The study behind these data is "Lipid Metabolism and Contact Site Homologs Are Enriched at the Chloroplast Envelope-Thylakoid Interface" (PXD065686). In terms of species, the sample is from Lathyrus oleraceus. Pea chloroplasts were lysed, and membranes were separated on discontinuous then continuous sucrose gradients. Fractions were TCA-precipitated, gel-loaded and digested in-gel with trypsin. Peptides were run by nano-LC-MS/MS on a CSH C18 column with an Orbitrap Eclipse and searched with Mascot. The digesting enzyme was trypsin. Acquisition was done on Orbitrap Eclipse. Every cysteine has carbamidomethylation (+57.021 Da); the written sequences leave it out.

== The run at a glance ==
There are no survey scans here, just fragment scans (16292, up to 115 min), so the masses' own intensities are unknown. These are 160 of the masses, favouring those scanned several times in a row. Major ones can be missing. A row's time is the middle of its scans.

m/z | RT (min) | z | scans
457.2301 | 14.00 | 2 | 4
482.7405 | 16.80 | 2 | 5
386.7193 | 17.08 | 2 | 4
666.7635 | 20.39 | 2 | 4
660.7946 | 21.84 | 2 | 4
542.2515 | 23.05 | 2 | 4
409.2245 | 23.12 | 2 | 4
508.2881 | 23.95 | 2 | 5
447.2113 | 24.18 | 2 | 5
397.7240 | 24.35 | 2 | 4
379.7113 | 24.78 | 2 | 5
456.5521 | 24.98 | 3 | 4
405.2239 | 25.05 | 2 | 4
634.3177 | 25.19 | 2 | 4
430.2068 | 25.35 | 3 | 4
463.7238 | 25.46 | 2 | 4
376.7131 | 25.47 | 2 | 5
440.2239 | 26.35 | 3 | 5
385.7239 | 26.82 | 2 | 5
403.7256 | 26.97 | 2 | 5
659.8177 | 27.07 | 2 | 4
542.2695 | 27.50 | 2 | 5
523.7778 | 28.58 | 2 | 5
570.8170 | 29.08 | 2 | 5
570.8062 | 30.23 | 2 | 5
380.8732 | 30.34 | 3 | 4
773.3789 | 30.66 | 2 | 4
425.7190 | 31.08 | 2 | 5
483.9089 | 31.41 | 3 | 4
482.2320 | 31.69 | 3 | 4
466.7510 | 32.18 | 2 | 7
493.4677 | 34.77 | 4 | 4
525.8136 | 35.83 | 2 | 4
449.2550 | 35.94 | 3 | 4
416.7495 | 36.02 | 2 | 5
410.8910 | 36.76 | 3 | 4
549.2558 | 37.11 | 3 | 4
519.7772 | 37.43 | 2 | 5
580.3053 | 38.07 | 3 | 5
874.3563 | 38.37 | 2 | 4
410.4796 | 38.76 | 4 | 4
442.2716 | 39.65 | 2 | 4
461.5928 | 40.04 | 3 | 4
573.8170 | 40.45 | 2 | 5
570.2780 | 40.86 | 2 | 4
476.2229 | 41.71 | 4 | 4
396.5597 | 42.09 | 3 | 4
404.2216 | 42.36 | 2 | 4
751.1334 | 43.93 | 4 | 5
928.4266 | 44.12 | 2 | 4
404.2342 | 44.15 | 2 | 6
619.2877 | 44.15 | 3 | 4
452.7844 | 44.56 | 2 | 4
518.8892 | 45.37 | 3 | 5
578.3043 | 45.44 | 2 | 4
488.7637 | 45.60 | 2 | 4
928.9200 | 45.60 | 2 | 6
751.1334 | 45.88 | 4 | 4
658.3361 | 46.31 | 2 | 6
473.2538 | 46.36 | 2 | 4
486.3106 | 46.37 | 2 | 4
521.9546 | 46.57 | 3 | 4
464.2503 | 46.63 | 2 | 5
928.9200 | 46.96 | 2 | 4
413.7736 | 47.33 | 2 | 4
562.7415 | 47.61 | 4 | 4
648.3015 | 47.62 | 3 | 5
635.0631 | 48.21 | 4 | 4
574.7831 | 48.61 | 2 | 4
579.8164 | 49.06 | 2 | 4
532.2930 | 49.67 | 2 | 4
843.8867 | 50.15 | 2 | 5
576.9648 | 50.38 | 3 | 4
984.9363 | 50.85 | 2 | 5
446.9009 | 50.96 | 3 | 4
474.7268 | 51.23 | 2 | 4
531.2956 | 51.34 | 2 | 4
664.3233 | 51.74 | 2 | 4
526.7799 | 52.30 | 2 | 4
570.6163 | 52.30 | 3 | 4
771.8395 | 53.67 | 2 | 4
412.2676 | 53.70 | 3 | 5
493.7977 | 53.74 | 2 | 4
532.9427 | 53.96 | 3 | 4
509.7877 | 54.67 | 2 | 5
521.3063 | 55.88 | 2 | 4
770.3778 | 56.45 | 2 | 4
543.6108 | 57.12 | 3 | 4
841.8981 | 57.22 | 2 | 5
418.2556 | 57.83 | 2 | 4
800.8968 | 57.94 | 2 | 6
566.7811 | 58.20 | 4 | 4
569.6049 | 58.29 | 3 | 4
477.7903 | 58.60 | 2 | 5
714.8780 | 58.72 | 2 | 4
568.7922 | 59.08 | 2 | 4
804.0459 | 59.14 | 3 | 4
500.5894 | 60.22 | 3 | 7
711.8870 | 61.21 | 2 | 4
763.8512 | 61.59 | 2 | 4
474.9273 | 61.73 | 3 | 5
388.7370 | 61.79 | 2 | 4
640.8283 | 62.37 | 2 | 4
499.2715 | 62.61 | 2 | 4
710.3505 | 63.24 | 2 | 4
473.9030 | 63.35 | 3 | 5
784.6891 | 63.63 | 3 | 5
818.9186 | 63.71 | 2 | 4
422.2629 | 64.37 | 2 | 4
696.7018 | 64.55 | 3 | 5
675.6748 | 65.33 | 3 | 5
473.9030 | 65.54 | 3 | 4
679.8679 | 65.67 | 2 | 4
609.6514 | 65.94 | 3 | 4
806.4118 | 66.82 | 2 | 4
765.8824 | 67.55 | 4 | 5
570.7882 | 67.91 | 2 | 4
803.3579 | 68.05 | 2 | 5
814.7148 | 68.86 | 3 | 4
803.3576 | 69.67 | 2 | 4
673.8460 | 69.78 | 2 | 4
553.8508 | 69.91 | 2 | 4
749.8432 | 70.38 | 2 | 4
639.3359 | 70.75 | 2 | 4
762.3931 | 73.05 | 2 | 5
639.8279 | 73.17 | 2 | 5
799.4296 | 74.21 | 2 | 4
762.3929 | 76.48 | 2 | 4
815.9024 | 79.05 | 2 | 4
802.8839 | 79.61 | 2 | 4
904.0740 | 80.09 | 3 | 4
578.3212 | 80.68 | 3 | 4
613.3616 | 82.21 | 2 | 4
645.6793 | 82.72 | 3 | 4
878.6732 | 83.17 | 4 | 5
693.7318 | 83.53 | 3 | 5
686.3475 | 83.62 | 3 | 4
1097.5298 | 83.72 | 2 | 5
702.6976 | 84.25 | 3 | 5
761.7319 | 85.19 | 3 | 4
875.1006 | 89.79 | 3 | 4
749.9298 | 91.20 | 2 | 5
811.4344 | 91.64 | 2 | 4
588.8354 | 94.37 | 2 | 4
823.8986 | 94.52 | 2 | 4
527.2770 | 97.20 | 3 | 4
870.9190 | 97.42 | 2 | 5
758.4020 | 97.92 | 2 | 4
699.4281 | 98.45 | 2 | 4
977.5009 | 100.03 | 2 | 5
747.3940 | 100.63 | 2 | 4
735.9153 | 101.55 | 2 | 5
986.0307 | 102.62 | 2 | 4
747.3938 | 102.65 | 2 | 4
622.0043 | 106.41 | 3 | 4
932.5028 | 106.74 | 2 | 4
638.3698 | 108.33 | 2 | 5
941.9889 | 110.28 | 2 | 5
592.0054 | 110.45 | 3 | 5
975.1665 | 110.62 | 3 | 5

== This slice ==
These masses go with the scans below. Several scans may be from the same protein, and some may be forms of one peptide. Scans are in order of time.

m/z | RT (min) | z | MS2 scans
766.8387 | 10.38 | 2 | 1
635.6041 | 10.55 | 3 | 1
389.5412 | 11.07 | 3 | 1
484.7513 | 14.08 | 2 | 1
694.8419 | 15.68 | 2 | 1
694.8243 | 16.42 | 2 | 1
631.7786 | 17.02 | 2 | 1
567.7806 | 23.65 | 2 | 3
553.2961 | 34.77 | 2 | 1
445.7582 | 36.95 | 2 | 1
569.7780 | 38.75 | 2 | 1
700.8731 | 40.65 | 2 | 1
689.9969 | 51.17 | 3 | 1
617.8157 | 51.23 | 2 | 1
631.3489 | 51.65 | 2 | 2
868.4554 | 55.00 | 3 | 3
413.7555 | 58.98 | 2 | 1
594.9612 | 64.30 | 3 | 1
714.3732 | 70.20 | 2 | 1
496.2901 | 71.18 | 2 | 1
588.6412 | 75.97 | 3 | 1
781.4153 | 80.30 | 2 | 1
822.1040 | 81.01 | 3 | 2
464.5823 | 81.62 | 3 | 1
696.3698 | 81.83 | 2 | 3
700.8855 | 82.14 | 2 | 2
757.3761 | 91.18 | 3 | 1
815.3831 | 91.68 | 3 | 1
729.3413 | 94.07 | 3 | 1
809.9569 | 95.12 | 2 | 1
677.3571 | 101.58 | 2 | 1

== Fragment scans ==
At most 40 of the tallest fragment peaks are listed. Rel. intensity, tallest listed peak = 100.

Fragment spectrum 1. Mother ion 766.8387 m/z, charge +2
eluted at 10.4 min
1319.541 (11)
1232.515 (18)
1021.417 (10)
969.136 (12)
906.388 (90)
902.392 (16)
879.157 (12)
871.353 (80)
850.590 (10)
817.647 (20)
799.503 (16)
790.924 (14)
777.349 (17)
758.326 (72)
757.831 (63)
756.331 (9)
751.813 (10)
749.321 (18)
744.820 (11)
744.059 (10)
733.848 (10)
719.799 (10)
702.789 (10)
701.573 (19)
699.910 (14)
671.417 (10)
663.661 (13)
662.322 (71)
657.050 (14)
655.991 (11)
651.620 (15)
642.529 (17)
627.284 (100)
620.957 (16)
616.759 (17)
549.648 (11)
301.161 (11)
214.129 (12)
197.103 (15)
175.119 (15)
Candidates, best first:
1. GRSPNDEDANGTGSR, probability 99%
Fragment matches: 175.119 [y1] | 197.103 [b2-NH3] | 214.129 [b2] | 301.161 [b3] | 616.759 [y12^2+] | 627.284 [b6] | 662.322 [y7] | 756.331 [b7] | 757.831 [parent-H2O^2+] | 758.326 [parent-NH3^2+] | 777.349 [y8] | 871.353 [b8] | 906.388 [y9] | 1021.417 [y10] | 1232.515 [y12] | 1319.541 [y13]

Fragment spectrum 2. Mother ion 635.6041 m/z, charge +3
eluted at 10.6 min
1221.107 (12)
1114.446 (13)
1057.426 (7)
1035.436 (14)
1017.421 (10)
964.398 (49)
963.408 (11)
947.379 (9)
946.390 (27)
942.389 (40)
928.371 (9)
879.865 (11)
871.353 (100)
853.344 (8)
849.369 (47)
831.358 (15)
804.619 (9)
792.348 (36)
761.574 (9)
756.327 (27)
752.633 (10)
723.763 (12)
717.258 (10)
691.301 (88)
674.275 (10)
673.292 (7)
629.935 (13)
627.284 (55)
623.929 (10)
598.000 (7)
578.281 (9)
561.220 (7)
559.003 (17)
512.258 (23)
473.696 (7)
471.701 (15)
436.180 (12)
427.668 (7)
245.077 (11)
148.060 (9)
Relative to scan 1, the neutral mass is about 372.13 Da heavier. The peaks in common include that scan's b6, b7 and b8.
Candidates, best first:
1. GRSPNDEDANGTGSRENE, probability 99%
Fragment matches: 148.060 [y1] | 245.077 [y2-NH3] | 427.668 [b8-NH3^2+] | 436.180 [b8^2+] | 471.701 [b9^2+] | 473.696 [y9-NH3^2+] | 512.258 [b5] | 627.284 [b6] | 673.292 [y6-H2O] | 674.275 [y6-NH3] | 691.301 [y6] | 756.327 [b7] | 792.348 [y7] | 831.358 [y8-H2O] | 849.369 [y8] | 853.344 [b8-H2O] | 871.353 [b8] | 942.389 [b9] | 946.390 [y9-NH3] | 963.408 [y9] | 1017.421 [y10-NH3]

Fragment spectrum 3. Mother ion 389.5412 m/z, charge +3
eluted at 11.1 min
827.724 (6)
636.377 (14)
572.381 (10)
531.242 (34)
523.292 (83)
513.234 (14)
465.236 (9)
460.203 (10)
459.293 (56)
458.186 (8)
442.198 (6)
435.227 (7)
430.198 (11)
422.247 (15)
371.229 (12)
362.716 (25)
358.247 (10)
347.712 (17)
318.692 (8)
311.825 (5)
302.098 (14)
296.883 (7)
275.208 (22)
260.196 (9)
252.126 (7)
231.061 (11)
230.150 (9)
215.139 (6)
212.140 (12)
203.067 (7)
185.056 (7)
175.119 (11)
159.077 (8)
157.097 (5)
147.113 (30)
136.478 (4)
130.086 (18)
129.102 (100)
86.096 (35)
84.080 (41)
Candidates, best first:
1. TKDDAITM[Oxidation]KK, probability 99%
Fragment matches: 84.080 [Imm-K-NH3] | 86.096 [Imm-L/I] | 129.102 [y1-H2O] | 130.086 [y1-NH3] | 147.113 [y1] | 203.067 [int DD-CO] | 212.140 [b2-H2O] | 215.139 [int IT] | 230.150 [b2] | 231.061 [int DD] | 275.208 [y2] | 302.098 [int DDA] | 318.692 [y5^2+] | 358.247 [y3-CH4SO] | 422.247 [y3] | 442.198 [b4-H2O] | 459.293 [y4-CH4SO] | 460.203 [b4] | 513.234 [b5-H2O] | 523.292 [y4] | 531.242 [b5] | 572.381 [y5-CH4SO] | 636.377 [y5]

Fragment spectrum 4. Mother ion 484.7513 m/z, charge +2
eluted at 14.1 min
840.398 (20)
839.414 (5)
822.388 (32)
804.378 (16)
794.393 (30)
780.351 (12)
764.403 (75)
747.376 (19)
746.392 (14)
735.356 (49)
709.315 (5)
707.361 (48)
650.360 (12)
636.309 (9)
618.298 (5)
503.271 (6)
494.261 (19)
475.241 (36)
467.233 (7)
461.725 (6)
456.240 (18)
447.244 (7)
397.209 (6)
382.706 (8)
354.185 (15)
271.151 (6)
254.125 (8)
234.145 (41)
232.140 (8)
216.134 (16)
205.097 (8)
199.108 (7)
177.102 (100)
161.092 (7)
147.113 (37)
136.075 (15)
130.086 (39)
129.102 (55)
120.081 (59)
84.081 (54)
Candidates, best first:
1. GFNRPYSK, probability 99%
Fragment matches: 84.081 [Imm-K-NH3] | 120.081 [Imm-F] | 129.102 [y1-H2O] | 130.086 [y1-NH3] | 136.075 [Imm-Y] | 147.113 [y1] | 177.102 [a2] | 205.097 [b2] | 216.134 [y2-H2O] | 234.145 [y2] | 271.151 [int NR] | 382.706 [y6^2+] | 397.209 [y3] | 447.244 [a4] | 456.240 [y7^2+] | 475.241 [b4] | 494.261 [y4] | 650.360 [y5] | 707.361 [a6] | 735.356 [b6] | 746.392 [y6-H2O] | 747.376 [y6-NH3] | 764.403 [y6] | 794.393 [a7] | 804.378 [b7-H2O] | 822.388 [b7]

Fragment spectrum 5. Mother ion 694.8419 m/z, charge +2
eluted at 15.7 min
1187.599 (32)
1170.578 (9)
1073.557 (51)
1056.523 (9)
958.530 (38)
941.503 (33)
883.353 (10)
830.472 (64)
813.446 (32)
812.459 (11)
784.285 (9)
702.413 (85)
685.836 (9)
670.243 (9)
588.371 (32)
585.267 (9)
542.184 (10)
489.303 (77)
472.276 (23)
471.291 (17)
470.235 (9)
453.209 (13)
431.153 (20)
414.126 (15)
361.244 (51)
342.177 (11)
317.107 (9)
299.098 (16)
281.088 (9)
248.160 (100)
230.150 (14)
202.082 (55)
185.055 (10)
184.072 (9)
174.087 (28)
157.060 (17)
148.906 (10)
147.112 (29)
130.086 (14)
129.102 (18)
Candidates, best first:
1. NSNDQQNVQITK, probability 99%
Fragment matches: 129.102 [y1-H2O] | 130.086 [y1-NH3] | 147.112 [y1] | 174.087 [a2] | 184.072 [b2-H2O] | 185.055 [b2-NH3] | 202.082 [b2] | 230.150 [y2-H2O] | 248.160 [y2] | 299.098 [b3-NH3] | 317.107 [int SND] | 342.177 [int QNV] | 361.244 [y3] | 414.126 [b4-NH3] | 431.153 [b4] | 470.235 [int QQNV] | 471.291 [y4-H2O] | 472.276 [y4-NH3] | 489.303 [y4] | 542.184 [b5-NH3] | 588.371 [y5] | 670.243 [b6-NH3] | 685.836 [parent-H2O^2+] | 702.413 [y6] | 784.285 [b7-NH3] | 812.459 [y7-H2O] | 813.446 [y7-NH3] | 830.472 [y7] | 883.353 [b8-NH3] | 941.503 [y8-NH3] | 958.530 [y8] | 1056.523 [y9-NH3] | 1073.557 [y9] | 1170.578 [y10-NH3] | 1187.599 [y10]

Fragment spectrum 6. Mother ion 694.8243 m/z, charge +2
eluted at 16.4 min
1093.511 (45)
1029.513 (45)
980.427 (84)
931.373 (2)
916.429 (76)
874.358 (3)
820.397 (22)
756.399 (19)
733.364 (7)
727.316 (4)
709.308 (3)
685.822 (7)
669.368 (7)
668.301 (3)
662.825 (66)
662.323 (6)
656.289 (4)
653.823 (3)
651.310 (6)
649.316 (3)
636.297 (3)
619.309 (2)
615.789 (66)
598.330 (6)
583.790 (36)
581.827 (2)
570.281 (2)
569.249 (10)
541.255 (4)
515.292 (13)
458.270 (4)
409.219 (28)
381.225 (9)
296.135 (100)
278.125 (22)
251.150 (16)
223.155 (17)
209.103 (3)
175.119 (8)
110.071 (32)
Candidates, best first:
1. SAHICSAM[Oxidation]GPSVR, probability 99%
Fragment matches: 110.071 [Imm-H] | 175.119 [y1] | 209.103 [int AH] | 223.155 [int HI-CO] | 251.150 [int HI] | 278.125 [b3-H2O] | 296.135 [b3] | 381.225 [a4] | 409.219 [b4] | 458.270 [y4] | 515.292 [y5] | 541.255 [a5] | 569.249 [b5] | 583.790 [y11-CH4SO^2+] | 598.330 [y6-CH4SO] | 615.789 [y11^2+] | 619.309 [y12-CH4SO^2+] | 651.310 [y12^2+] | 662.323 [y6] | 662.825 [parent-CH4SO^2+] | 669.368 [y7-CH4SO] | 685.822 [parent-H2O^2+] | 709.308 [b7-H2O] | 727.316 [b7] | 733.364 [y7] | 756.399 [y8-CH4SO] | 820.397 [y8] | 874.358 [b8] | 916.429 [y9-CH4SO] | 931.373 [b9] | 980.427 [y9] | 1029.513 [y10-CH4SO] | 1093.511 [y10]

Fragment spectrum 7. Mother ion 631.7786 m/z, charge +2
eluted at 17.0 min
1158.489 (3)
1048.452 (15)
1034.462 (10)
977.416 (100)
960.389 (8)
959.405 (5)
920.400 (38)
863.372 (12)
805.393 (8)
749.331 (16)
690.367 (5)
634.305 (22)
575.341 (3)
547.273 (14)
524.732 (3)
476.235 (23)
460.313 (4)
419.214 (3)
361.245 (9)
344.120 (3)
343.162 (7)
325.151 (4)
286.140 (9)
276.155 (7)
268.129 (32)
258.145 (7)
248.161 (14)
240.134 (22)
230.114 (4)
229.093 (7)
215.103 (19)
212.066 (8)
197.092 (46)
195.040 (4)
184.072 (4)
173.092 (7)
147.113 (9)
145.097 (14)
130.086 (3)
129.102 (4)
Candidates, best first:
1. NNNDDDDVITK, probability 99%
Fragment matches: 129.102 [y1-H2O] | 130.086 [y1-NH3] | 147.113 [y1] | 212.066 [b2-NH3] | 229.093 [b2] | 248.161 [y2] | 361.245 [y3] | 460.313 [y4] | 575.341 [y5] | 690.367 [y6] | 805.393 [y7] | 1034.462 [y9]

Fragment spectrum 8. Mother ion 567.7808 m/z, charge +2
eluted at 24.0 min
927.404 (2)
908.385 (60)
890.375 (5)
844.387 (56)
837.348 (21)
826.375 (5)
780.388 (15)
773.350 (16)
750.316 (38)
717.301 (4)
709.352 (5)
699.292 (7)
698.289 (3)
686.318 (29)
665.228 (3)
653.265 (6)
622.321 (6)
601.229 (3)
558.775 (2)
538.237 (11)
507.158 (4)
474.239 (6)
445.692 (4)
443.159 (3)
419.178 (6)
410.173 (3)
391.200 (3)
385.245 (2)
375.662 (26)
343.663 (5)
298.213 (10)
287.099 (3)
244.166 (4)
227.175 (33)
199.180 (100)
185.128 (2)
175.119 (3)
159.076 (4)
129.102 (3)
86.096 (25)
Candidates, best first:
1. LIASPDM[Oxidation]M[Oxidation]PK, probability 99%
Fragment matches: 86.096 [Imm-L/I] | 129.102 [y1-H2O] | 159.076 [int AS] | 185.128 [int IA] | 199.180 [a2] | 227.175 [b2] | 244.166 [y2] | 298.213 [b3] | 343.663 [y6-CH4SO^2+] | 375.662 [y6^2+] | 385.245 [b4] | 391.200 [y3] | 410.173 [y7-H2O^2+] | 419.178 [y7^2+] | 445.692 [y8-H2O^2+] | 474.239 [y4-CH4SO] | 507.158 [int PDM[Oxidation]M[Oxidation]] | 538.237 [y4] | 558.775 [parent-H2O^2+] | 653.265 [y5] | 686.318 [y6-CH4SO] | 750.316 [y6] | 773.350 [y7-CH4SO] | 837.348 [y7] | 844.387 [y8-CH4SO] | 890.375 [y8-H2O] | 908.385 [y8]

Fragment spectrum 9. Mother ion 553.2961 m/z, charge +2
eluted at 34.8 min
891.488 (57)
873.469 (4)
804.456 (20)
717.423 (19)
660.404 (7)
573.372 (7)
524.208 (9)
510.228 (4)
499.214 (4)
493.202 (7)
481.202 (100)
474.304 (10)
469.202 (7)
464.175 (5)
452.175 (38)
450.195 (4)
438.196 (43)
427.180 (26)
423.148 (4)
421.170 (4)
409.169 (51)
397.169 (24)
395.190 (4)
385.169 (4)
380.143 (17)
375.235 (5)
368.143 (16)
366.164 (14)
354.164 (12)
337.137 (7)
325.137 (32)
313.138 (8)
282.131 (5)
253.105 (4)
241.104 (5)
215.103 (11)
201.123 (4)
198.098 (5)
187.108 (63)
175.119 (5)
Candidates, best first:
1. DVSSGSVVISR, probability 99%
Fragment matches: 175.119 [y1] | 187.108 [a2] | 215.103 [b2] | 375.235 [y3] | 474.304 [y4] | 573.372 [y5] | 660.404 [y6] | 717.423 [y7] | 804.456 [y8] | 891.488 [y9]

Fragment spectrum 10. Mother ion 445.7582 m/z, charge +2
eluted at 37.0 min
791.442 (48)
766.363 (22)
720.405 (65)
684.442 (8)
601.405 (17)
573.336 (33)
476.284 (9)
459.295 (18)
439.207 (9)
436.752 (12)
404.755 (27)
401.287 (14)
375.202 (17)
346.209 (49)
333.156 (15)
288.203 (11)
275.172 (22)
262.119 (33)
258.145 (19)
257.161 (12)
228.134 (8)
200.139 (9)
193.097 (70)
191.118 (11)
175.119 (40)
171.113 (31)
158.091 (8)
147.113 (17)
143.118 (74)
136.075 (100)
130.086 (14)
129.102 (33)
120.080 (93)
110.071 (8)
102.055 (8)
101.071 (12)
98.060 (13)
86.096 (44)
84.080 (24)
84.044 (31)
Candidates, best first:
1. VAFNIAQK, probability 99%
Fragment matches: 84.044 [Imm-Q-NH3] | 84.080 [Imm-K-NH3] | 86.096 [Imm-L/I] | 101.071 [Imm-Q] | 120.080 [Imm-F] | 129.102 [y1-H2O] | 130.086 [y1-NH3] | 143.118 [a2] | 147.113 [y1] | 171.113 [b2] | 200.139 [int NI-CO] | 228.134 [int NI] | 257.161 [y2-H2O] | 258.145 [y2-NH3] | 262.119 [int FN] | 275.172 [y2] | 333.156 [int AFN] | 346.209 [y3] | 375.202 [int FNI] | 436.752 [parent-H2O^2+] | 459.295 [y4] | 573.336 [y5] | 720.405 [y6] | 791.442 [y7]

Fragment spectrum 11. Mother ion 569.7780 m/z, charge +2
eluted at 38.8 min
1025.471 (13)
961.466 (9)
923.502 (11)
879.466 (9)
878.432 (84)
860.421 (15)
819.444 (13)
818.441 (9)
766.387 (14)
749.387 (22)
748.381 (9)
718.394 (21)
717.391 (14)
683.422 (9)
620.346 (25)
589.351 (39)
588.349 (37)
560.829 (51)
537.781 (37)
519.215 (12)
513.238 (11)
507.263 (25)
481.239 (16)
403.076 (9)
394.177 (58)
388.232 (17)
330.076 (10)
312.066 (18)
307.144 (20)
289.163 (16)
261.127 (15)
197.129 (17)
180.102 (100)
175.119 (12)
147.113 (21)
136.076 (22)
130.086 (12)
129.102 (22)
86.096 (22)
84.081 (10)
Candidates, best first:
1. LM[Oxidation]EELISCK, probability 99%
Fragment matches: 84.081 [Imm-K-NH3] | 86.096 [Imm-L/I] | 129.102 [y1-H2O] | 130.086 [y1-NH3] | 147.113 [y1] | 197.129 [b2-CH4SO] | 261.127 [b2] | 307.144 [y2] | 394.177 [y3] | 481.239 [y8-CH4SO^2+] | 507.263 [y4] | 513.238 [y8^2+] | 519.215 [b4] | 537.781 [parent-CH4SO^2+] | 620.346 [y5] | 749.387 [y6] | 860.421 [y7-H2O] | 878.432 [y7] | 961.466 [y8-CH4SO] | 1025.471 [y8]

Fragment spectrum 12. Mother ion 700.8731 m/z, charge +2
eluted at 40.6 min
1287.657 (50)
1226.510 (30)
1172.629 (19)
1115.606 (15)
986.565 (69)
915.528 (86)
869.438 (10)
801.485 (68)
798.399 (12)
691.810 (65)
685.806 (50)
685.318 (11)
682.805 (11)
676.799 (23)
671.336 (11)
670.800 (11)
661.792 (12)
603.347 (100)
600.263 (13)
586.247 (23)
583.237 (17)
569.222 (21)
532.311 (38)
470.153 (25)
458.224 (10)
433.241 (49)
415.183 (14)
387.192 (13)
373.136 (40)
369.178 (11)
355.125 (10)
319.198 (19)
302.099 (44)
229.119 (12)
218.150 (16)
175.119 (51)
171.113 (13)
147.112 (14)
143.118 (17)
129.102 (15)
Candidates, best first:
1. IN[Deamidated]GEANVVAVNTAK, probability 99%
Fragment matches: 129.102 [y1-H2O] | 143.118 [int VA-CO] | 147.112 [y1] | 171.113 [int VA] | 218.150 [y2] | 229.119 [b2] | 302.099 [int N[Deamidated]GE] | 319.198 [y3] | 373.136 [int N[Deamidated]GEA] | 415.183 [b4] | 433.241 [y4] | 532.311 [y5] | 583.237 [b6-NH3] | 600.263 [b6] | 603.347 [y6] | 798.399 [b8] | 801.485 [y8] | 869.438 [b9] | 915.528 [y9] | 986.565 [y10] | 1115.606 [y11] | 1172.629 [y12] | 1287.657 [y13]

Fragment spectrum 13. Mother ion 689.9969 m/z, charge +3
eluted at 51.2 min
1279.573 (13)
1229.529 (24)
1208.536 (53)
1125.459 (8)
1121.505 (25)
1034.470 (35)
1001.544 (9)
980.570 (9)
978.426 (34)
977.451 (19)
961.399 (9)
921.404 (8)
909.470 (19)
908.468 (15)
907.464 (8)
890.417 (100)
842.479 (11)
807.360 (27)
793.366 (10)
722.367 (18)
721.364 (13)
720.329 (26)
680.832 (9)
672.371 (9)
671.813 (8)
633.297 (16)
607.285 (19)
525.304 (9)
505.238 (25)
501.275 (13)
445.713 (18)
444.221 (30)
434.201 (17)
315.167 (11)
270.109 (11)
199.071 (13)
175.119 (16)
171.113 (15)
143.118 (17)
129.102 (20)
Candidates, best first:
1. AKDPIFGLTM[Oxidation]GNSSQASGDR, probability 99%
Fragment matches: 175.119 [y1] | 315.167 [b3] | 434.201 [y4] | 505.238 [y5] | 525.304 [b5] | 633.297 [y6] | 672.371 [b6] | 720.329 [y7] | 807.360 [y8] | 842.479 [b8] | 921.404 [y9] | 961.399 [y10-NH3] | 978.426 [y10] | 1125.459 [y11]
Likely also present: VASSGSPWYGPDR/2 at m/z 689.82, with 171.113 [b2] | 444.221 [y4] | 607.285 [y5] | 793.366 [y6] | 890.417 [y7] | 977.451 [y8] | 1034.470 [y9] | 1121.505 [y10] | 1208.536 [y11] | 1279.573 [y12]

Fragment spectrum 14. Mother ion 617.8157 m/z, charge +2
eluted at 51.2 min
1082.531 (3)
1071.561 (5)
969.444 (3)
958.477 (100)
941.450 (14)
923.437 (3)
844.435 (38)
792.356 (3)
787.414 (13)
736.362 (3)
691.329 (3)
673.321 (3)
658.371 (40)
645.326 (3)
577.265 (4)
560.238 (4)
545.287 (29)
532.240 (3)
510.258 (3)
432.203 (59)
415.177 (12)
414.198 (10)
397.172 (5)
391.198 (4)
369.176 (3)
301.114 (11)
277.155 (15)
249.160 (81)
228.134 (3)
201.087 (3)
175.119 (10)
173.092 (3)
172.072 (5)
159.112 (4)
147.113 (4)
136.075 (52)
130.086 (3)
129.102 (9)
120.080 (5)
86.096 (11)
Candidates, best first:
1. YINGEIIPCR, probability 99%
Fragment matches: 86.096 [Imm-L/I] | 136.075 [Imm-Y] | 172.072 [int NG] | 175.119 [y1] | 228.134 [int IN] | 249.160 [a2] | 277.155 [b2] | 301.114 [int NGE] | 391.198 [b3] | 414.198 [int INGE] | 415.177 [y3-NH3] | 432.203 [y3] | 545.287 [y4] | 560.238 [b5-NH3] | 577.265 [b5] | 658.371 [y5] | 673.321 [b6-NH3] | 787.414 [y6] | 844.435 [y7] | 941.450 [y8-NH3] | 958.477 [y8] | 1071.561 [y9]

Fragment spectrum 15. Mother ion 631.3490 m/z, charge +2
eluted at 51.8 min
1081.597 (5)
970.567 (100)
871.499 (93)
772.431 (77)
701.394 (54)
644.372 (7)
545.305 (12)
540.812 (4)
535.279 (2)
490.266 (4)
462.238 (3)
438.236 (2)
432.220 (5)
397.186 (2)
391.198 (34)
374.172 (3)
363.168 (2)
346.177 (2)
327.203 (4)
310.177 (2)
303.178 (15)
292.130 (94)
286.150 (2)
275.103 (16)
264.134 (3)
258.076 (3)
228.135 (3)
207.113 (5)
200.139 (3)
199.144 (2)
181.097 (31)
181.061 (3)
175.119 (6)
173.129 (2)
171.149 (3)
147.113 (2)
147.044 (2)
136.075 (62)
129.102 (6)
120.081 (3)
Candidates, best first:
1. YQVVAGVIEQR, probability 99%
Fragment matches: 136.075 [Imm-Y] | 171.149 [int VV-CO] | 175.119 [y1] | 199.144 [int VV] | 200.139 [int QV-CO] | 228.135 [int QV] | 264.134 [a2] | 275.103 [b2-NH3] | 286.150 [y2-NH3] | 292.130 [b2] | 303.178 [y2] | 327.203 [int QVV] | 374.172 [b3-NH3] | 391.198 [b3] | 432.220 [y3] | 490.266 [b4] | 540.812 [y10-H2O^2+] | 545.305 [y4] | 644.372 [y5] | 701.394 [y6] | 772.431 [y7] | 871.499 [y8] | 970.567 [y9] | 1081.597 [y10-NH3]

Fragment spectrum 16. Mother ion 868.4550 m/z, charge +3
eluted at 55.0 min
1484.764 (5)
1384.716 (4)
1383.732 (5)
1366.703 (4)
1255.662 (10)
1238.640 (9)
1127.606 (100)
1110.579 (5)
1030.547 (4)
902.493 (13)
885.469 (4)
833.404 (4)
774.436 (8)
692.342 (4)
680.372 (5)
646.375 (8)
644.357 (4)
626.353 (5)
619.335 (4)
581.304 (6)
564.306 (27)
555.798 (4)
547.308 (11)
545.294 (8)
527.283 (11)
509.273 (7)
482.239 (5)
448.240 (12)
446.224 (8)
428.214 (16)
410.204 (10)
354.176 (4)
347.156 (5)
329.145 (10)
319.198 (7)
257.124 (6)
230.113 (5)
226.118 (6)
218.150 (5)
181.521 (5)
Candidates, best first:
1. STGTVVVTTATTTQQPQQQVVETAK, probability 99%
Fragment matches: 218.150 [y2] | 226.118 [int QP] | 230.113 [int TQ] | 257.124 [int QQ] | 319.198 [y3] | 329.145 [b4-H2O] | 347.156 [b4] | 354.176 [int QQP] | 428.214 [b5-H2O] | 446.224 [b5] | 448.240 [y4] | 482.239 [int QQPQ] | 527.283 [b6-H2O] | 545.294 [b6] | 547.308 [y5] | 555.798 [y10-NH3^2+] | 564.306 [y10^2+] | 581.304 [int PQQQV] | 619.335 [y11-H2O^2+] | 626.353 [b7-H2O] | 644.357 [b7] | 646.375 [y6] | 680.372 [int PQQQVV] | 774.436 [y7] | 885.469 [y8-NH3] | 902.493 [y8] | 1030.547 [y9] | 1110.579 [y10-NH3] | 1127.606 [y10] | 1238.640 [y11-NH3] | 1255.662 [y11] | 1366.703 [y12-NH3] | 1383.732 [y12] | 1484.764 [y13]

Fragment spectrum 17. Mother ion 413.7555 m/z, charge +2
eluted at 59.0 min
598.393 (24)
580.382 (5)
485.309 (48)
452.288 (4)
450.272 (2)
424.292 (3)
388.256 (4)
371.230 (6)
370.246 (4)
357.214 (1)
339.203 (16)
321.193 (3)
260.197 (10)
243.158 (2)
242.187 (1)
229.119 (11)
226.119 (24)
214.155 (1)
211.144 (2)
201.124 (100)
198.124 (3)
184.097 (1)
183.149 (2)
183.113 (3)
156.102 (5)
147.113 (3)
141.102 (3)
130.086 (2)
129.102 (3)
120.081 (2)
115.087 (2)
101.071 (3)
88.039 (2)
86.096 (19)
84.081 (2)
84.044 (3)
Candidates, best first:
1. DILPQIK, probability 99%
Fragment matches: 84.044 [Imm-Q-NH3] | 84.081 [Imm-K-NH3] | 86.096 [Imm-L/I] | 88.039 [a1] | 101.071 [Imm-Q] | 129.102 [y1-H2O] | 130.086 [y1-NH3] | 147.113 [y1] | 183.149 [int LP-CO] | 198.124 [int PQ-CO] | 201.124 [a2] | 211.144 [int LP] | 226.119 [int PQ] | 229.119 [b2] | 242.187 [y2-H2O] | 243.158 [y4^2+] | 260.197 [y2] | 339.203 [int LPQ] | 370.246 [y3-H2O] | 371.230 [y3-NH3] | 388.256 [y3] | 452.288 [int ILPQ] | 485.309 [y4] | 598.393 [y5]

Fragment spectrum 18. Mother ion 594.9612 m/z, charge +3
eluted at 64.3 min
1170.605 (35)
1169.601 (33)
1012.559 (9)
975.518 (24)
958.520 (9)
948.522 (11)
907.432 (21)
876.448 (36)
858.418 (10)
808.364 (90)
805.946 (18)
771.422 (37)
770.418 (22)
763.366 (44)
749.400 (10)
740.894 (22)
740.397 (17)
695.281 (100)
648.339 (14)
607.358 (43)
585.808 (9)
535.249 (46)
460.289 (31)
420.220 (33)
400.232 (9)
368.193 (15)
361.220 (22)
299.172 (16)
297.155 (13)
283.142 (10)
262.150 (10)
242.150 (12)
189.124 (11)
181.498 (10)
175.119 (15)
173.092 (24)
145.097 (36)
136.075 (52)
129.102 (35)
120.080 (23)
Candidates, best first:
1. GKELGYDIVLCDTSGR, probability 99%
Fragment matches: 136.075 [Imm-Y] | 175.119 [y1] | 297.155 [b3-H2O] | 420.220 [y4] | 535.249 [y5] | 648.339 [b6] | 695.281 [y6] | 763.366 [b7] | 808.364 [y7] | 876.448 [b8] | 907.432 [y8] | 975.518 [b9]
Likely also present: TAIQAKPDSVYFVVSR/3 at m/z 594.32, with 173.092 [b2] | 262.150 [y2] | 361.220 [y3] | 460.289 [y4] | 607.358 [y5] | 770.418 [y6]

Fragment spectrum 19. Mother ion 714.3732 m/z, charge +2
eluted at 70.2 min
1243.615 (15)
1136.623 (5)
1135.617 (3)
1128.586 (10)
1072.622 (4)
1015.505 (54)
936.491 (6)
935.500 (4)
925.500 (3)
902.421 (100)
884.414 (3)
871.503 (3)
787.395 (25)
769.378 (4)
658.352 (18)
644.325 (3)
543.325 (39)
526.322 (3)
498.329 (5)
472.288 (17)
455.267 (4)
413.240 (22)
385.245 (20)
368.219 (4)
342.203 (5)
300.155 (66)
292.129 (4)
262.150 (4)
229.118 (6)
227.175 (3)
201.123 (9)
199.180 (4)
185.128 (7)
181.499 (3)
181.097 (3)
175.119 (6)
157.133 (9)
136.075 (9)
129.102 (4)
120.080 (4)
Candidates, best first:
1. LADLIDEDAPISR, probability 99%
Fragment matches: 157.133 [a2] | 175.119 [y1] | 185.128 [b2] | 199.180 [int LI-CO] | 201.123 [int IS] | 227.175 [int LI] | 229.118 [int DL] | 262.150 [y2] | 300.155 [b3] | 342.203 [int DLI] | 385.245 [a4] | 413.240 [b4] | 472.288 [y4] | 498.329 [a5] | 526.322 [b5] | 543.325 [y5] | 658.352 [y6] | 769.378 [y7-H2O] | 787.395 [y7] | 884.414 [y8-H2O] | 902.421 [y8] | 1015.505 [y9] | 1128.586 [y10] | 1243.615 [y11]

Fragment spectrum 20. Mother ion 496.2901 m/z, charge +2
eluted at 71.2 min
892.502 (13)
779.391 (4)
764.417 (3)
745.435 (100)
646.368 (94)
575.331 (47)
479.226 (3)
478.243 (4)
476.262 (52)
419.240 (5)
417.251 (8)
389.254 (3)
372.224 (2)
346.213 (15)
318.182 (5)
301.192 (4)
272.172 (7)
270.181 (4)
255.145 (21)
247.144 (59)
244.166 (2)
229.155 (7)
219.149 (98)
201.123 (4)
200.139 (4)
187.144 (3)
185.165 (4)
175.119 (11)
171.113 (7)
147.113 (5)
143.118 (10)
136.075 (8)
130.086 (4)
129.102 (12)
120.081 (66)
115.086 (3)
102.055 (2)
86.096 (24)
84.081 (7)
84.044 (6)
Candidates, best first:
1. VFVAVGFPR, probability 99%
Fragment matches: 120.081 [Imm-F] | 143.118 [int VA-CO] | 171.113 [int VA] | 175.119 [y1] | 219.149 [a2] | 247.144 [b2] | 255.145 [y2-NH3] | 270.181 [int VAV] | 272.172 [y2] | 318.182 [int FVA] | 346.213 [b3] | 389.254 [a4] | 417.251 [b4] | 419.240 [y3] | 476.262 [y4] | 575.331 [y5] | 646.368 [y6] | 745.435 [y7] | 892.502 [y8]

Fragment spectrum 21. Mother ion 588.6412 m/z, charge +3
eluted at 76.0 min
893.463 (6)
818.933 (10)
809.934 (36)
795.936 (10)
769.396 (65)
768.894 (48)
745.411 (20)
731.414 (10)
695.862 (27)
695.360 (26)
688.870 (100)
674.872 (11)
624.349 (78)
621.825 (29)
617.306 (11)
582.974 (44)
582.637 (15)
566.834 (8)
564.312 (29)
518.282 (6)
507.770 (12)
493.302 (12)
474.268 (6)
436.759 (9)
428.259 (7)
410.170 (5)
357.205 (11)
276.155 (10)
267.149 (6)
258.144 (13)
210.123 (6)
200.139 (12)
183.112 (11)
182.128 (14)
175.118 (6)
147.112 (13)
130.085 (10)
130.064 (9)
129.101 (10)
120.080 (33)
Candidates, best first:
1. QVFFDISVDREPVGR, probability 99%
Fragment matches: 120.080 [Imm-F] | 175.118 [y1] | 200.139 [a2] | 210.123 [b2-H2O] | 357.205 [y6^2+] | 410.170 [int FFD] | 428.259 [y4] | 507.770 [y9^2+] | 564.312 [y10^2+] | 582.637 [parent-H2O^3+] | 621.825 [y11^2+] | 695.360 [y12^2+] | 695.862 [y12^2+ 13C] | 768.894 [y13^2+] | 769.396 [y13^2+ 13C]

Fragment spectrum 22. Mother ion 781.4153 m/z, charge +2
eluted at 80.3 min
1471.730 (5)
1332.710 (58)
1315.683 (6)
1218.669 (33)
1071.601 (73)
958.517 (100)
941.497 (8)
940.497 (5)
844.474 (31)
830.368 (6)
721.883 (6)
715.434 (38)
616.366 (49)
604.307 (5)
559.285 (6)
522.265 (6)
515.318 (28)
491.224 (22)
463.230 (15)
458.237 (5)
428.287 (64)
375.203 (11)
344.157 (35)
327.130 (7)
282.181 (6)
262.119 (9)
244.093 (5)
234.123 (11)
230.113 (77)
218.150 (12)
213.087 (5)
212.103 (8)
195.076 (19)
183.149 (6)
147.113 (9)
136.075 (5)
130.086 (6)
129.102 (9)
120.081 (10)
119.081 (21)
Candidates, best first:
1. TQNFLNEVTSPLAK, probability 99%
Fragment matches: 120.081 [Imm-F] | 129.102 [y1-H2O] | 130.086 [y1-NH3] | 147.113 [y1] | 212.103 [b2-H2O] | 213.087 [b2-NH3] | 218.150 [y2] | 230.113 [b2] | 234.123 [int NF-CO] | 244.093 [int NE] | 262.119 [int NF] | 282.181 [int PLA] | 327.130 [b3-NH3] | 344.157 [b3] | 375.203 [int NFL] | 428.287 [y4] | 463.230 [a4] | 491.224 [b4] | 515.318 [y5] | 604.307 [b5] | 616.366 [y6] | 715.434 [y7] | 721.883 [y13-H2O^2+] | 830.368 [b7-NH3] | 844.474 [y8] | 941.497 [y9-NH3] | 958.517 [y9] | 1071.601 [y10] | 1218.669 [y11] | 1315.683 [y12-NH3] | 1332.710 [y12]

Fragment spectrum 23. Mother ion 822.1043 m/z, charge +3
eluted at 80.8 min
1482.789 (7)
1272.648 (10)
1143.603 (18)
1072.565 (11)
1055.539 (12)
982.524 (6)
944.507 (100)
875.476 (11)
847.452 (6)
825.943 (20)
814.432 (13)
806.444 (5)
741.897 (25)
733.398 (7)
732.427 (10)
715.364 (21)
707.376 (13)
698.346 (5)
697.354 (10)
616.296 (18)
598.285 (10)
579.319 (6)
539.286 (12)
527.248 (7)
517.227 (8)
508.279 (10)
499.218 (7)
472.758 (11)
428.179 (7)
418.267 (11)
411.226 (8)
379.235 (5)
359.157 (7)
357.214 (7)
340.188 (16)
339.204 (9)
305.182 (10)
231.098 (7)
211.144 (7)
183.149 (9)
Candidates, best first:
1. TEQSAVVVPAPLQ[Deamidated]AQPDSQVLSAK, probability 98%
Fragment matches: 183.149 [int PL-CO] | 211.144 [int PL] | 231.098 [b2] | 305.182 [y3] | 340.188 [int PLQ[Deamidated]] | 357.214 [int SAVV] | 359.157 [b3] | 379.235 [int PAPL] | 411.226 [int APLQ[Deamidated]] | 418.267 [y4] | 428.179 [b4-H2O] | 472.758 [y9^2+] | 499.218 [b5-H2O] | 508.279 [int PAPLQ[Deamidated]] | 517.227 [b5] | 527.248 [int PDSQV] | 539.286 [int PLQ[Deamidated]AQ] | 579.319 [int PAPLQ[Deamidated]A] | 598.285 [b6-H2O] | 616.296 [b6] | 697.354 [b7-H2O] | 715.364 [b7] | 732.427 [y7] | 741.897 [y14^2+] | 814.432 [b8] | 825.943 [y16^2+] | 847.452 [y8] | 875.476 [y17^2+] | 944.507 [y9] | 982.524 [b10] | 1055.539 [y10-NH3] | 1072.565 [y10] | 1143.603 [y11] | 1272.648 [y12] | 1482.789 [y14]

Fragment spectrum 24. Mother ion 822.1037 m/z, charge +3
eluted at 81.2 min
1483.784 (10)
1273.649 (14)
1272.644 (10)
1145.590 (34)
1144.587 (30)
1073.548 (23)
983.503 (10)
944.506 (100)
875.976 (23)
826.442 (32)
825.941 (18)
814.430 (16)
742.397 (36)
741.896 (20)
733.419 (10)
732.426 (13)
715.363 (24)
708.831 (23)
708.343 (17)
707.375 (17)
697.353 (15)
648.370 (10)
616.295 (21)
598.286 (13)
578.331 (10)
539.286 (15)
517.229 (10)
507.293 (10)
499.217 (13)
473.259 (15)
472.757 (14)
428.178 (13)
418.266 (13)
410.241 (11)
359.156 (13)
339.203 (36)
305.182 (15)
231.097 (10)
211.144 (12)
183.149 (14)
Same precursor as scan 23 and at about the same time. A modification may sit on another residue here, which would move the fragments between the two sites. The peaks in common include scan 23's y3, y4, y7, y9, y9^2+, y12, y14^2+ and y16^2+.
Candidates, best first:
1. TEQSAVVVPAPLQAQ[Deamidated]PDSQVLSAK, probability 99%
Fragment matches: 183.149 [int PL-CO] | 211.144 [int PL] | 231.097 [b2] | 305.182 [y3] | 339.203 [int PLQ] | 359.156 [b3] | 410.241 [int APLQ] | 418.266 [y4] | 428.178 [b4-H2O] | 472.757 [y9^2+] | 473.259 [y9^2+ 13C] | 499.217 [b5-H2O] | 507.293 [int PAPLQ] | 517.229 [b5] | 539.286 [int PLQAQ[Deamidated]] | 578.331 [int PAPLQA] | 598.286 [b6-H2O] | 616.295 [b6] | 697.353 [b7-H2O] | 715.363 [b7] | 732.426 [y7] | 741.896 [y14^2+] | 742.397 [y14^2+ 13C] | 814.430 [b8] | 825.941 [y16^2+] | 826.442 [y16^2+ 13C] | 944.506 [y9] | 1073.548 [y10] | 1144.587 [y11] | 1145.590 [y11 13C] | 1272.644 [y12] | 1273.649 [y12 13C]

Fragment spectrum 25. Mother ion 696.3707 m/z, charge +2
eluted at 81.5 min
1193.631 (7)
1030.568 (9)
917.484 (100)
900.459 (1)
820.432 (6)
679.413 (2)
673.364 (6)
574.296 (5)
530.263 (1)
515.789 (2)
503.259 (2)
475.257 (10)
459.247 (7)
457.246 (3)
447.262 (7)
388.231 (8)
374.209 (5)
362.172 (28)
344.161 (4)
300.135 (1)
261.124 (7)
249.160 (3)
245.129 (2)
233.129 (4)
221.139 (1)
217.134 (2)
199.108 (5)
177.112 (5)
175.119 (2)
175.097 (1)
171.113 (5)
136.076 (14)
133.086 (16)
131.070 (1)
Candidates, best first:
1. TPYLPFVADAAAR, probability 99%
Fragment matches: 136.076 [Imm-Y] | 171.113 [a2] | 175.119 [y1] | 199.108 [b2] | 217.134 [int PF-CO] | 233.129 [int PY-CO] | 245.129 [int PF] | 261.124 [int PY] | 344.161 [b3-H2O] | 362.172 [b3] | 374.209 [int PYL] | 388.231 [y4] | 447.262 [a4] | 457.246 [b4-H2O] | 459.247 [y9^2+] | 475.257 [b4] | 503.259 [y5] | 515.789 [y10^2+] | 530.263 [int PFVAD] | 574.296 [y6] | 673.364 [y7] | 820.432 [y8] | 900.459 [y9-NH3] | 917.484 [y9] | 1030.568 [y10] | 1193.631 [y11]

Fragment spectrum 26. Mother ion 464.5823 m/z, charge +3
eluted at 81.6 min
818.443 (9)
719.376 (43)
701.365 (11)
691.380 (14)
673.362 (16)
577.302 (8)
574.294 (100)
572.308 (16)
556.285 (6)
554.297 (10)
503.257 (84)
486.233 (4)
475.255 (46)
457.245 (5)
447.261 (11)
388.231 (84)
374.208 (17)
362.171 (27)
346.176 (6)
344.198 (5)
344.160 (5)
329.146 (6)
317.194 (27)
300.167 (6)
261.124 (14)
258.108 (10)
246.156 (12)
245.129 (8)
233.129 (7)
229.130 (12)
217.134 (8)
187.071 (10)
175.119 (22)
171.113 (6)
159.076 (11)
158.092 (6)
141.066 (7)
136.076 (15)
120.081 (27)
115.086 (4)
Same neutral mass as scan 25, in a different charge state and at about the same time. Recurring here: scan 25's b3, b4, y1, y4, y5, y6 and y7.
Candidates, best first:
1. TPYLPFVADAAAR, probability 98%
Fragment matches: 120.081 [Imm-F] | 136.076 [Imm-Y] | 158.092 [y1-NH3] | 159.076 [int AD-CO] | 171.113 [a2] | 175.119 [y1] | 187.071 [int AD] | 217.134 [int PF-CO] | 229.130 [y2-NH3] | 233.129 [int PY-CO] | 245.129 [int PF] | 246.156 [y2] | 258.108 [int ADA] | 261.124 [int PY] | 300.167 [y3-NH3] | 317.194 [y3] | 329.146 [int ADAA] | 344.160 [b3-H2O] | 344.198 [int PFV] | 362.171 [b3] | 374.208 [int PYL] | 388.231 [y4] | 447.261 [a4] | 457.245 [b4-H2O] | 475.255 [b4] | 486.233 [y5-NH3] | 503.257 [y5] | 554.297 [b5-H2O] | 556.285 [y6-H2O] | 572.308 [b5] | 574.294 [y6] | 673.362 [y7] | 691.380 [a6] | 701.365 [b6-H2O] | 719.376 [b6] | 818.443 [b7]

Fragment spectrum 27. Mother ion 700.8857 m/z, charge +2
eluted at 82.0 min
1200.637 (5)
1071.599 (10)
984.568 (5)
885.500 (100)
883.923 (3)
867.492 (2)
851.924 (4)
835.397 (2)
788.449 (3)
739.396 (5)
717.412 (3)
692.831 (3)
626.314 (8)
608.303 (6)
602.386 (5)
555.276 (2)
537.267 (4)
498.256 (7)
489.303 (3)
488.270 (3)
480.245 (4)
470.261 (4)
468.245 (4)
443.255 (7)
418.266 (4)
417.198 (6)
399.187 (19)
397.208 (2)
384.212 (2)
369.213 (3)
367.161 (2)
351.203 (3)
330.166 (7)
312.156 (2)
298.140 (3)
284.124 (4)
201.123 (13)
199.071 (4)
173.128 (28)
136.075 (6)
Candidates, best first:
1. SLESVPADLASAIK, probability 99%
Fragment matches: 173.128 [a2] | 201.123 [b2] | 284.124 [int PAD] | 312.156 [b3-H2O] | 330.166 [b3] | 397.208 [int PADL] | 399.187 [b4-H2O] | 417.198 [b4] | 418.266 [y4] | 443.255 [y9^2+] | 468.245 [int PADLA] | 489.303 [y5] | 498.256 [b5-H2O] | 555.276 [int PADLAS] | 602.386 [y6] | 717.412 [y7] | 788.449 [y8] | 867.492 [y9-H2O] | 885.500 [y9] | 984.568 [y10] | 1071.599 [y11] | 1200.637 [y12]

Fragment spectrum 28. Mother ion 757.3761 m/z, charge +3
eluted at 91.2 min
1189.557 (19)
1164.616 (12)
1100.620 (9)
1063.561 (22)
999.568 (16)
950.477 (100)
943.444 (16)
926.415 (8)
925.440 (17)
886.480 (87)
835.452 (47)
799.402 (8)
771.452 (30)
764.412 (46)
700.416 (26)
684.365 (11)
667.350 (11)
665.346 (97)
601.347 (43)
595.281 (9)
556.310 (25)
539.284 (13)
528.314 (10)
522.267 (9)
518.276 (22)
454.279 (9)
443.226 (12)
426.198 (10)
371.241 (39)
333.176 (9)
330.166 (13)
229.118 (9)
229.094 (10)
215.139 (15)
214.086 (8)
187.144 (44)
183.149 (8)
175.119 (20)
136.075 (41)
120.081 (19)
Candidates, best first:
1. TLNNIQDGSYTIDAVFM[Oxidation]PVR, probability 99%
Fragment matches: 120.081 [Imm-F] | 136.075 [Imm-Y] | 175.119 [y1] | 187.144 [a2] | 215.139 [b2] | 229.094 [int NN] | 229.118 [int ID] | 330.166 [int TID] | 333.176 [y5^2+] | 371.241 [y3] | 426.198 [b4-NH3] | 443.226 [b4] | 454.279 [y4-CH4SO] | 518.276 [y4] | 528.314 [a5] | 539.284 [b5-NH3] | 556.310 [b5] | 601.347 [y5-CH4SO] | 665.346 [y5] | 667.350 [b6-NH3] | 684.365 [b6] | 700.416 [y6-CH4SO] | 764.412 [y6] | 771.452 [y7-CH4SO] | 799.402 [b7] | 835.452 [y7] | 886.480 [y8-CH4SO] | 925.440 [b9-H2O] | 926.415 [b9-NH3] | 943.444 [b9] | 950.477 [y8] | 999.568 [y9-CH4SO] | 1063.561 [y9] | 1164.616 [y10] | 1189.557 [b11-H2O]

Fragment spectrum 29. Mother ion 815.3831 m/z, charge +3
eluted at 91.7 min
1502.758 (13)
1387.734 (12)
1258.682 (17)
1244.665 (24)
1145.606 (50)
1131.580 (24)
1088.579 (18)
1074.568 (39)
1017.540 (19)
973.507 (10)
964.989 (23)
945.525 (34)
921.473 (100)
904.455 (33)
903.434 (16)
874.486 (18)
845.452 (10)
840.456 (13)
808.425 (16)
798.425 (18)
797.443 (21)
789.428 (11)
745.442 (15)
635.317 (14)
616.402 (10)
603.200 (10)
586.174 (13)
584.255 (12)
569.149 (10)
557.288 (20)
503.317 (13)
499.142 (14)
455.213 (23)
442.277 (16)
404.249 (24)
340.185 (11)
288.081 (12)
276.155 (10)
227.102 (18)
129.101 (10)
Candidates, best first:
1. N[Deamidated]GDNNSPELDELAEAEELVKEK, probability 95%
Fragment matches: 129.101 [y1-H2O] | 227.102 [int PE] | 276.155 [y2] | 288.081 [b3] | 340.185 [int PEL] | 404.249 [y3] | 455.213 [int PELD] | 499.142 [b5-NH3] | 503.317 [y4] | 584.255 [int PELDE] | 586.174 [b6-NH3] | 603.200 [b6] | 616.402 [y5] | 745.442 [y6] | 808.425 [y14^2+] | 874.486 [y7] | 921.473 [y16^2+] | 945.525 [y8] | 964.989 [y17^2+] | 1074.568 [y9] | 1145.606 [y10] | 1258.682 [y11] | 1387.734 [y12] | 1502.758 [y13]

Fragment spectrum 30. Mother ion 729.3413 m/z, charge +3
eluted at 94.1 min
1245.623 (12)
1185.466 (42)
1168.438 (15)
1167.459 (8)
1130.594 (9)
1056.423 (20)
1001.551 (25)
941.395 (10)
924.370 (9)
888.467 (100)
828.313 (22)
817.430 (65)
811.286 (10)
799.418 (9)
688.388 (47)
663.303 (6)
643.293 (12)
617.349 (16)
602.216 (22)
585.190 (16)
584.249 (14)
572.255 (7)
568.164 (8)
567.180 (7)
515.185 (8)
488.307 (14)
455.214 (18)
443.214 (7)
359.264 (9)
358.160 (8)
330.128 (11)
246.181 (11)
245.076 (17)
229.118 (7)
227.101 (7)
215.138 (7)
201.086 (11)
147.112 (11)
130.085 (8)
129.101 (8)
Candidates, best first:
1. NGDNNSPELDELAEAEELVK, probability 99%
Fragment matches: 129.101 [y1-H2O] | 130.085 [y1-NH3] | 147.112 [y1] | 201.086 [int AE] | 227.101 [int PE] | 229.118 [int LD] | 245.076 [int DE] | 246.181 [y2] | 330.128 [int EAE] | 358.160 [int ELD] | 359.264 [y3] | 443.214 [int ELAE] | 455.214 [int PELD] | 488.307 [y4] | 515.185 [b5] | 585.190 [b6-NH3] | 602.216 [b6] | 617.349 [y5] | 688.388 [y6] | 799.418 [y7-H2O] | 811.286 [b8-NH3] | 817.430 [y7] | 828.313 [b8] | 888.467 [y8] | 924.370 [b9-NH3] | 941.395 [b9] | 1001.551 [y9] | 1056.423 [b10] | 1130.594 [y10] | 1167.459 [b11-H2O] | 1168.438 [b11-NH3] | 1185.466 [b11] | 1245.623 [y11]

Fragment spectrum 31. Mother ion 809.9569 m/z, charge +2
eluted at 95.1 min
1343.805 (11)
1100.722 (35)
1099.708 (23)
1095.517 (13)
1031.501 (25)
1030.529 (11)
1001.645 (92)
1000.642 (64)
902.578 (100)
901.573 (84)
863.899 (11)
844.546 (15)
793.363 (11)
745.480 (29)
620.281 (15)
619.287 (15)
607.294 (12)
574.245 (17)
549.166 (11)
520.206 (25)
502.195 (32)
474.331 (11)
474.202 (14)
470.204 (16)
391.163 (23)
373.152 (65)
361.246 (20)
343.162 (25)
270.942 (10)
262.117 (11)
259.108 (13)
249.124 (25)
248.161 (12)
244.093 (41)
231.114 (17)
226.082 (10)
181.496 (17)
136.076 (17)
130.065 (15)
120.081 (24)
Candidates, best first:
1. EFNEVVGVTGLILTK, probability 99%
Fragment matches: 120.081 [Imm-F] | 226.082 [int NE-H2O] | 244.093 [int NE] | 248.161 [y2] | 249.124 [a2] | 259.108 [b2-H2O] | 262.117 [int FN] | 343.162 [int NEV] | 361.246 [y3] | 373.152 [b3-H2O] | 391.163 [b3] | 474.331 [y4] | 502.195 [b4-H2O] | 520.206 [b4] | 745.480 [y7] | 844.546 [y8] | 901.573 [y9] | 1000.642 [y10] | 1099.708 [y11]

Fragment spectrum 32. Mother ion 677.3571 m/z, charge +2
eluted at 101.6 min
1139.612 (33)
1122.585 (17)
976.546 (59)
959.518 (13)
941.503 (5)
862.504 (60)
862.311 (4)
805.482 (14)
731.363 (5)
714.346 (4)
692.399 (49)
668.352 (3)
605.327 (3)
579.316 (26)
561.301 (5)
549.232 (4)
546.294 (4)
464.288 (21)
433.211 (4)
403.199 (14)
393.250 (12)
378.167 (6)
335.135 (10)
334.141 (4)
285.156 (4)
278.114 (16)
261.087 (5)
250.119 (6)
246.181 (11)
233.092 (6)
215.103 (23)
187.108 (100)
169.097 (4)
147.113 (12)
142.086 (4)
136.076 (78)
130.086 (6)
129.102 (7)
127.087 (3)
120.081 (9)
Candidates, best first:
1. DVYNGLLDAFVK, probability 99%
Fragment matches: 120.081 [Imm-F] | 129.102 [y1-H2O] | 130.086 [y1-NH3] | 136.076 [Imm-Y] | 147.113 [y1] | 187.108 [a2] | 215.103 [b2] | 246.181 [y2] | 250.119 [int YN-CO] | 278.114 [int YN] | 285.156 [int NGL] | 334.141 [int DAF] | 335.135 [int YNG] | 378.167 [b3] | 393.250 [y3] | 433.211 [int DAFV] | 464.288 [y4] | 549.232 [b5] | 561.301 [y5-H2O] | 579.316 [y5] | 668.352 [parent-H2O^2+] | 692.399 [y6] | 805.482 [y7] | 862.504 [y8] | 959.518 [y9-NH3] | 976.546 [y9] | 1122.585 [y10-NH3] | 1139.612 [y10]

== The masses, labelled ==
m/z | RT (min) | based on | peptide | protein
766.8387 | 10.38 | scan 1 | GRSPNDEDANGTGSR | Uncharacterized protein (A0A9D4WFA7)
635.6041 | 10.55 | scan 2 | GRSPNDEDANGTGSRENE | Uncharacterized protein (A0A9D4WFA7)
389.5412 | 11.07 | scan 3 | TKDDAITM[Oxidation]KK | Uncharacterized protein (A0A9D5BIE5)
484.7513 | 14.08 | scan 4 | GFNRPYSK | PPIase cyclophilin-type domain-containing protein (A0A9D4XD10)
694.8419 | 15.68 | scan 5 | NSNDQQNVQITK | Variant 2, Protein NEOXANTHIN-DEFICIENT 1 (A0A9D5BDR4)
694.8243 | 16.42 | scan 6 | SAHICSAM[Oxidation]GPSVR | Ribosomal protein (A0A9D4VTE2)
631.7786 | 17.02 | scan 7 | NNNDDDDVITK | Uncharacterized protein (A0A9D5BIE5)
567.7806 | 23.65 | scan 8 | LIASPDM[Oxidation]M[Oxidation]PK | Ribosomal protein (A0A9D4VTE2)
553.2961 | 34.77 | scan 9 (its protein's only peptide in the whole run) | DVSSGSVVISR | proline--tRNA ligase (A0A9D4WMC7) (rests on one peptide)
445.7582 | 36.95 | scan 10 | VAFNIAQK | 3-isopropylmalate dehydrogenase (A0A9D5AM99)
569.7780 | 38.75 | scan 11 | LM[Oxidation]EELISCK | SRP54-type proteins GTP-binding domain-containing protein (A0A9D5ARC7)
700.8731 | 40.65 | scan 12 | IN[Deamidated]GEANVVAVNTAK | NAD(P)-binding domain-containing protein (A0A9D4YFR8)
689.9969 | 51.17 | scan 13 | AKDPIFGLTM[Oxidation]GNSSQASGDR | AB hydrolase-1 domain-containing protein (A0A9D4XN65)
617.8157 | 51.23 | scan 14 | YINGEIIPCR | Multiple organellar RNA editing factor 9 (A0A9D5BR69)
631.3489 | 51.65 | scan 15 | YQVVAGVIEQR | Protein RETICULATA-RELATED 4 (A0A9D4VSL0)
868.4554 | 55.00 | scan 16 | STGTVVVTTATTTQQPQQQVVETAK | Uncharacterized protein (A0A9D4WFA7)
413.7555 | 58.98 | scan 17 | DILPQIK | Cytochrome P450 monooxygenase 37 (A0A9D5AVA3)
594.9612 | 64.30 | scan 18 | GKELGYDIVLCDTSGR | SRP54-type proteins GTP-binding domain-containing protein (A0A9D5ARC7)
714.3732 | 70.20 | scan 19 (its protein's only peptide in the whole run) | LADLIDEDAPISR | 4-(cytidine 5'-diphospho)-2-C-methyl-D-erythritol kinase (A0A9D4WX03) (rests on one peptide)
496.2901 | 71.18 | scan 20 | VFVAVGFPR | Serotonin N-acetyltransferase 2 (A0A9D5B5N8)
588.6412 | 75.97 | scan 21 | QVFFDISVDREPVGR | PPIase cyclophilin-type domain-containing protein (A0A9D4XD10)
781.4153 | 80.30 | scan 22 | TQNFLNEVTSPLAK | Uncharacterized protein (A0A9D5H117)
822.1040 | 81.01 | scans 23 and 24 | TEQSAVVVPAPLQAQ[Deamidated]PDSQVLSAK | Uncharacterized protein (A0A9D4WFA7)
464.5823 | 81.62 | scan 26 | TPYLPFVADAAAR | Protein TIC 20 (A0A9D5B326)
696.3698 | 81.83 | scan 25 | TPYLPFVADAAAR | Protein TIC 20 (A0A9D5B326)
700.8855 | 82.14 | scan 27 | SLESVPADLASAIK | Protein RETICULATA-RELATED 4 (A0A9D4VSL0)
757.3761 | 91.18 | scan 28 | TLNNIQDGSYTIDAVFM[Oxidation]PVR | rpoA
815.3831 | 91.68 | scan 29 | N[Deamidated]GDNNSPELDELAEAEELVKEK | GDT1 family protein (A0A9D4W3E5)
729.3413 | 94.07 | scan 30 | NGDNNSPELDELAEAEELVK | GDT1 family protein (A0A9D4W3E5)
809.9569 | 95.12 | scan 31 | EFNEVVGVTGLILTK | SRP54-type proteins GTP-binding domain-containing protein (A0A9D5ARC7)
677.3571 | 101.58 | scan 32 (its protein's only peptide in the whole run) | DVYNGLLDAFVK | Adenine nucleotide transporter bt1 (A0A9D4W3W1) (rests on one peptide)

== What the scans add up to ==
- Scans 1, 2, 16, 23 and 24: 4 peptides of Uncharacterized protein (KIW84_064789, A0A9D4WFA7). These scans cover residues 31-55, 102-125 and 158-175 of its 175 residues.
- Scans 3 and 7: 2 peptides of Uncharacterized protein (KIW84_012798, A0A9D5BIE5). These scans cover residues 62-71 and 75-85 of its 187 residues.
- Scans 4 and 21: 2 peptides of PPIase cyclophilin-type domain-containing protein (KIW84_041491, A0A9D4XD10). These scans cover residues 99-113 and 304-311 of its 321 residues.
- Scans 6 and 8: 2 peptides of Ribosomal protein (KIW84_074861, A0A9D4VTE2). These scans cover residues 247-256 and 344-356 of its 370 residues.
- Scans 11, 18 and 31: 3 peptides of SRP54-type proteins GTP-binding domain-containing protein (KIW84_045153, A0A9D5ARC7). These scans cover residues 244-259, 266-274 and 306-320 of its 367 residues.
- Scans 15 and 27: 2 peptides of Protein RETICULATA-RELATED 4 (KIW84_073881, A0A9D4VSL0). These scans cover residues 114-127 and 330-340 of its 382 residues.
- Scans 29 and 30: 2 peptides of GDT1 family protein (KIW84_061298, A0A9D4W3E5). These scans cover residues 279-300 of its 395 residues.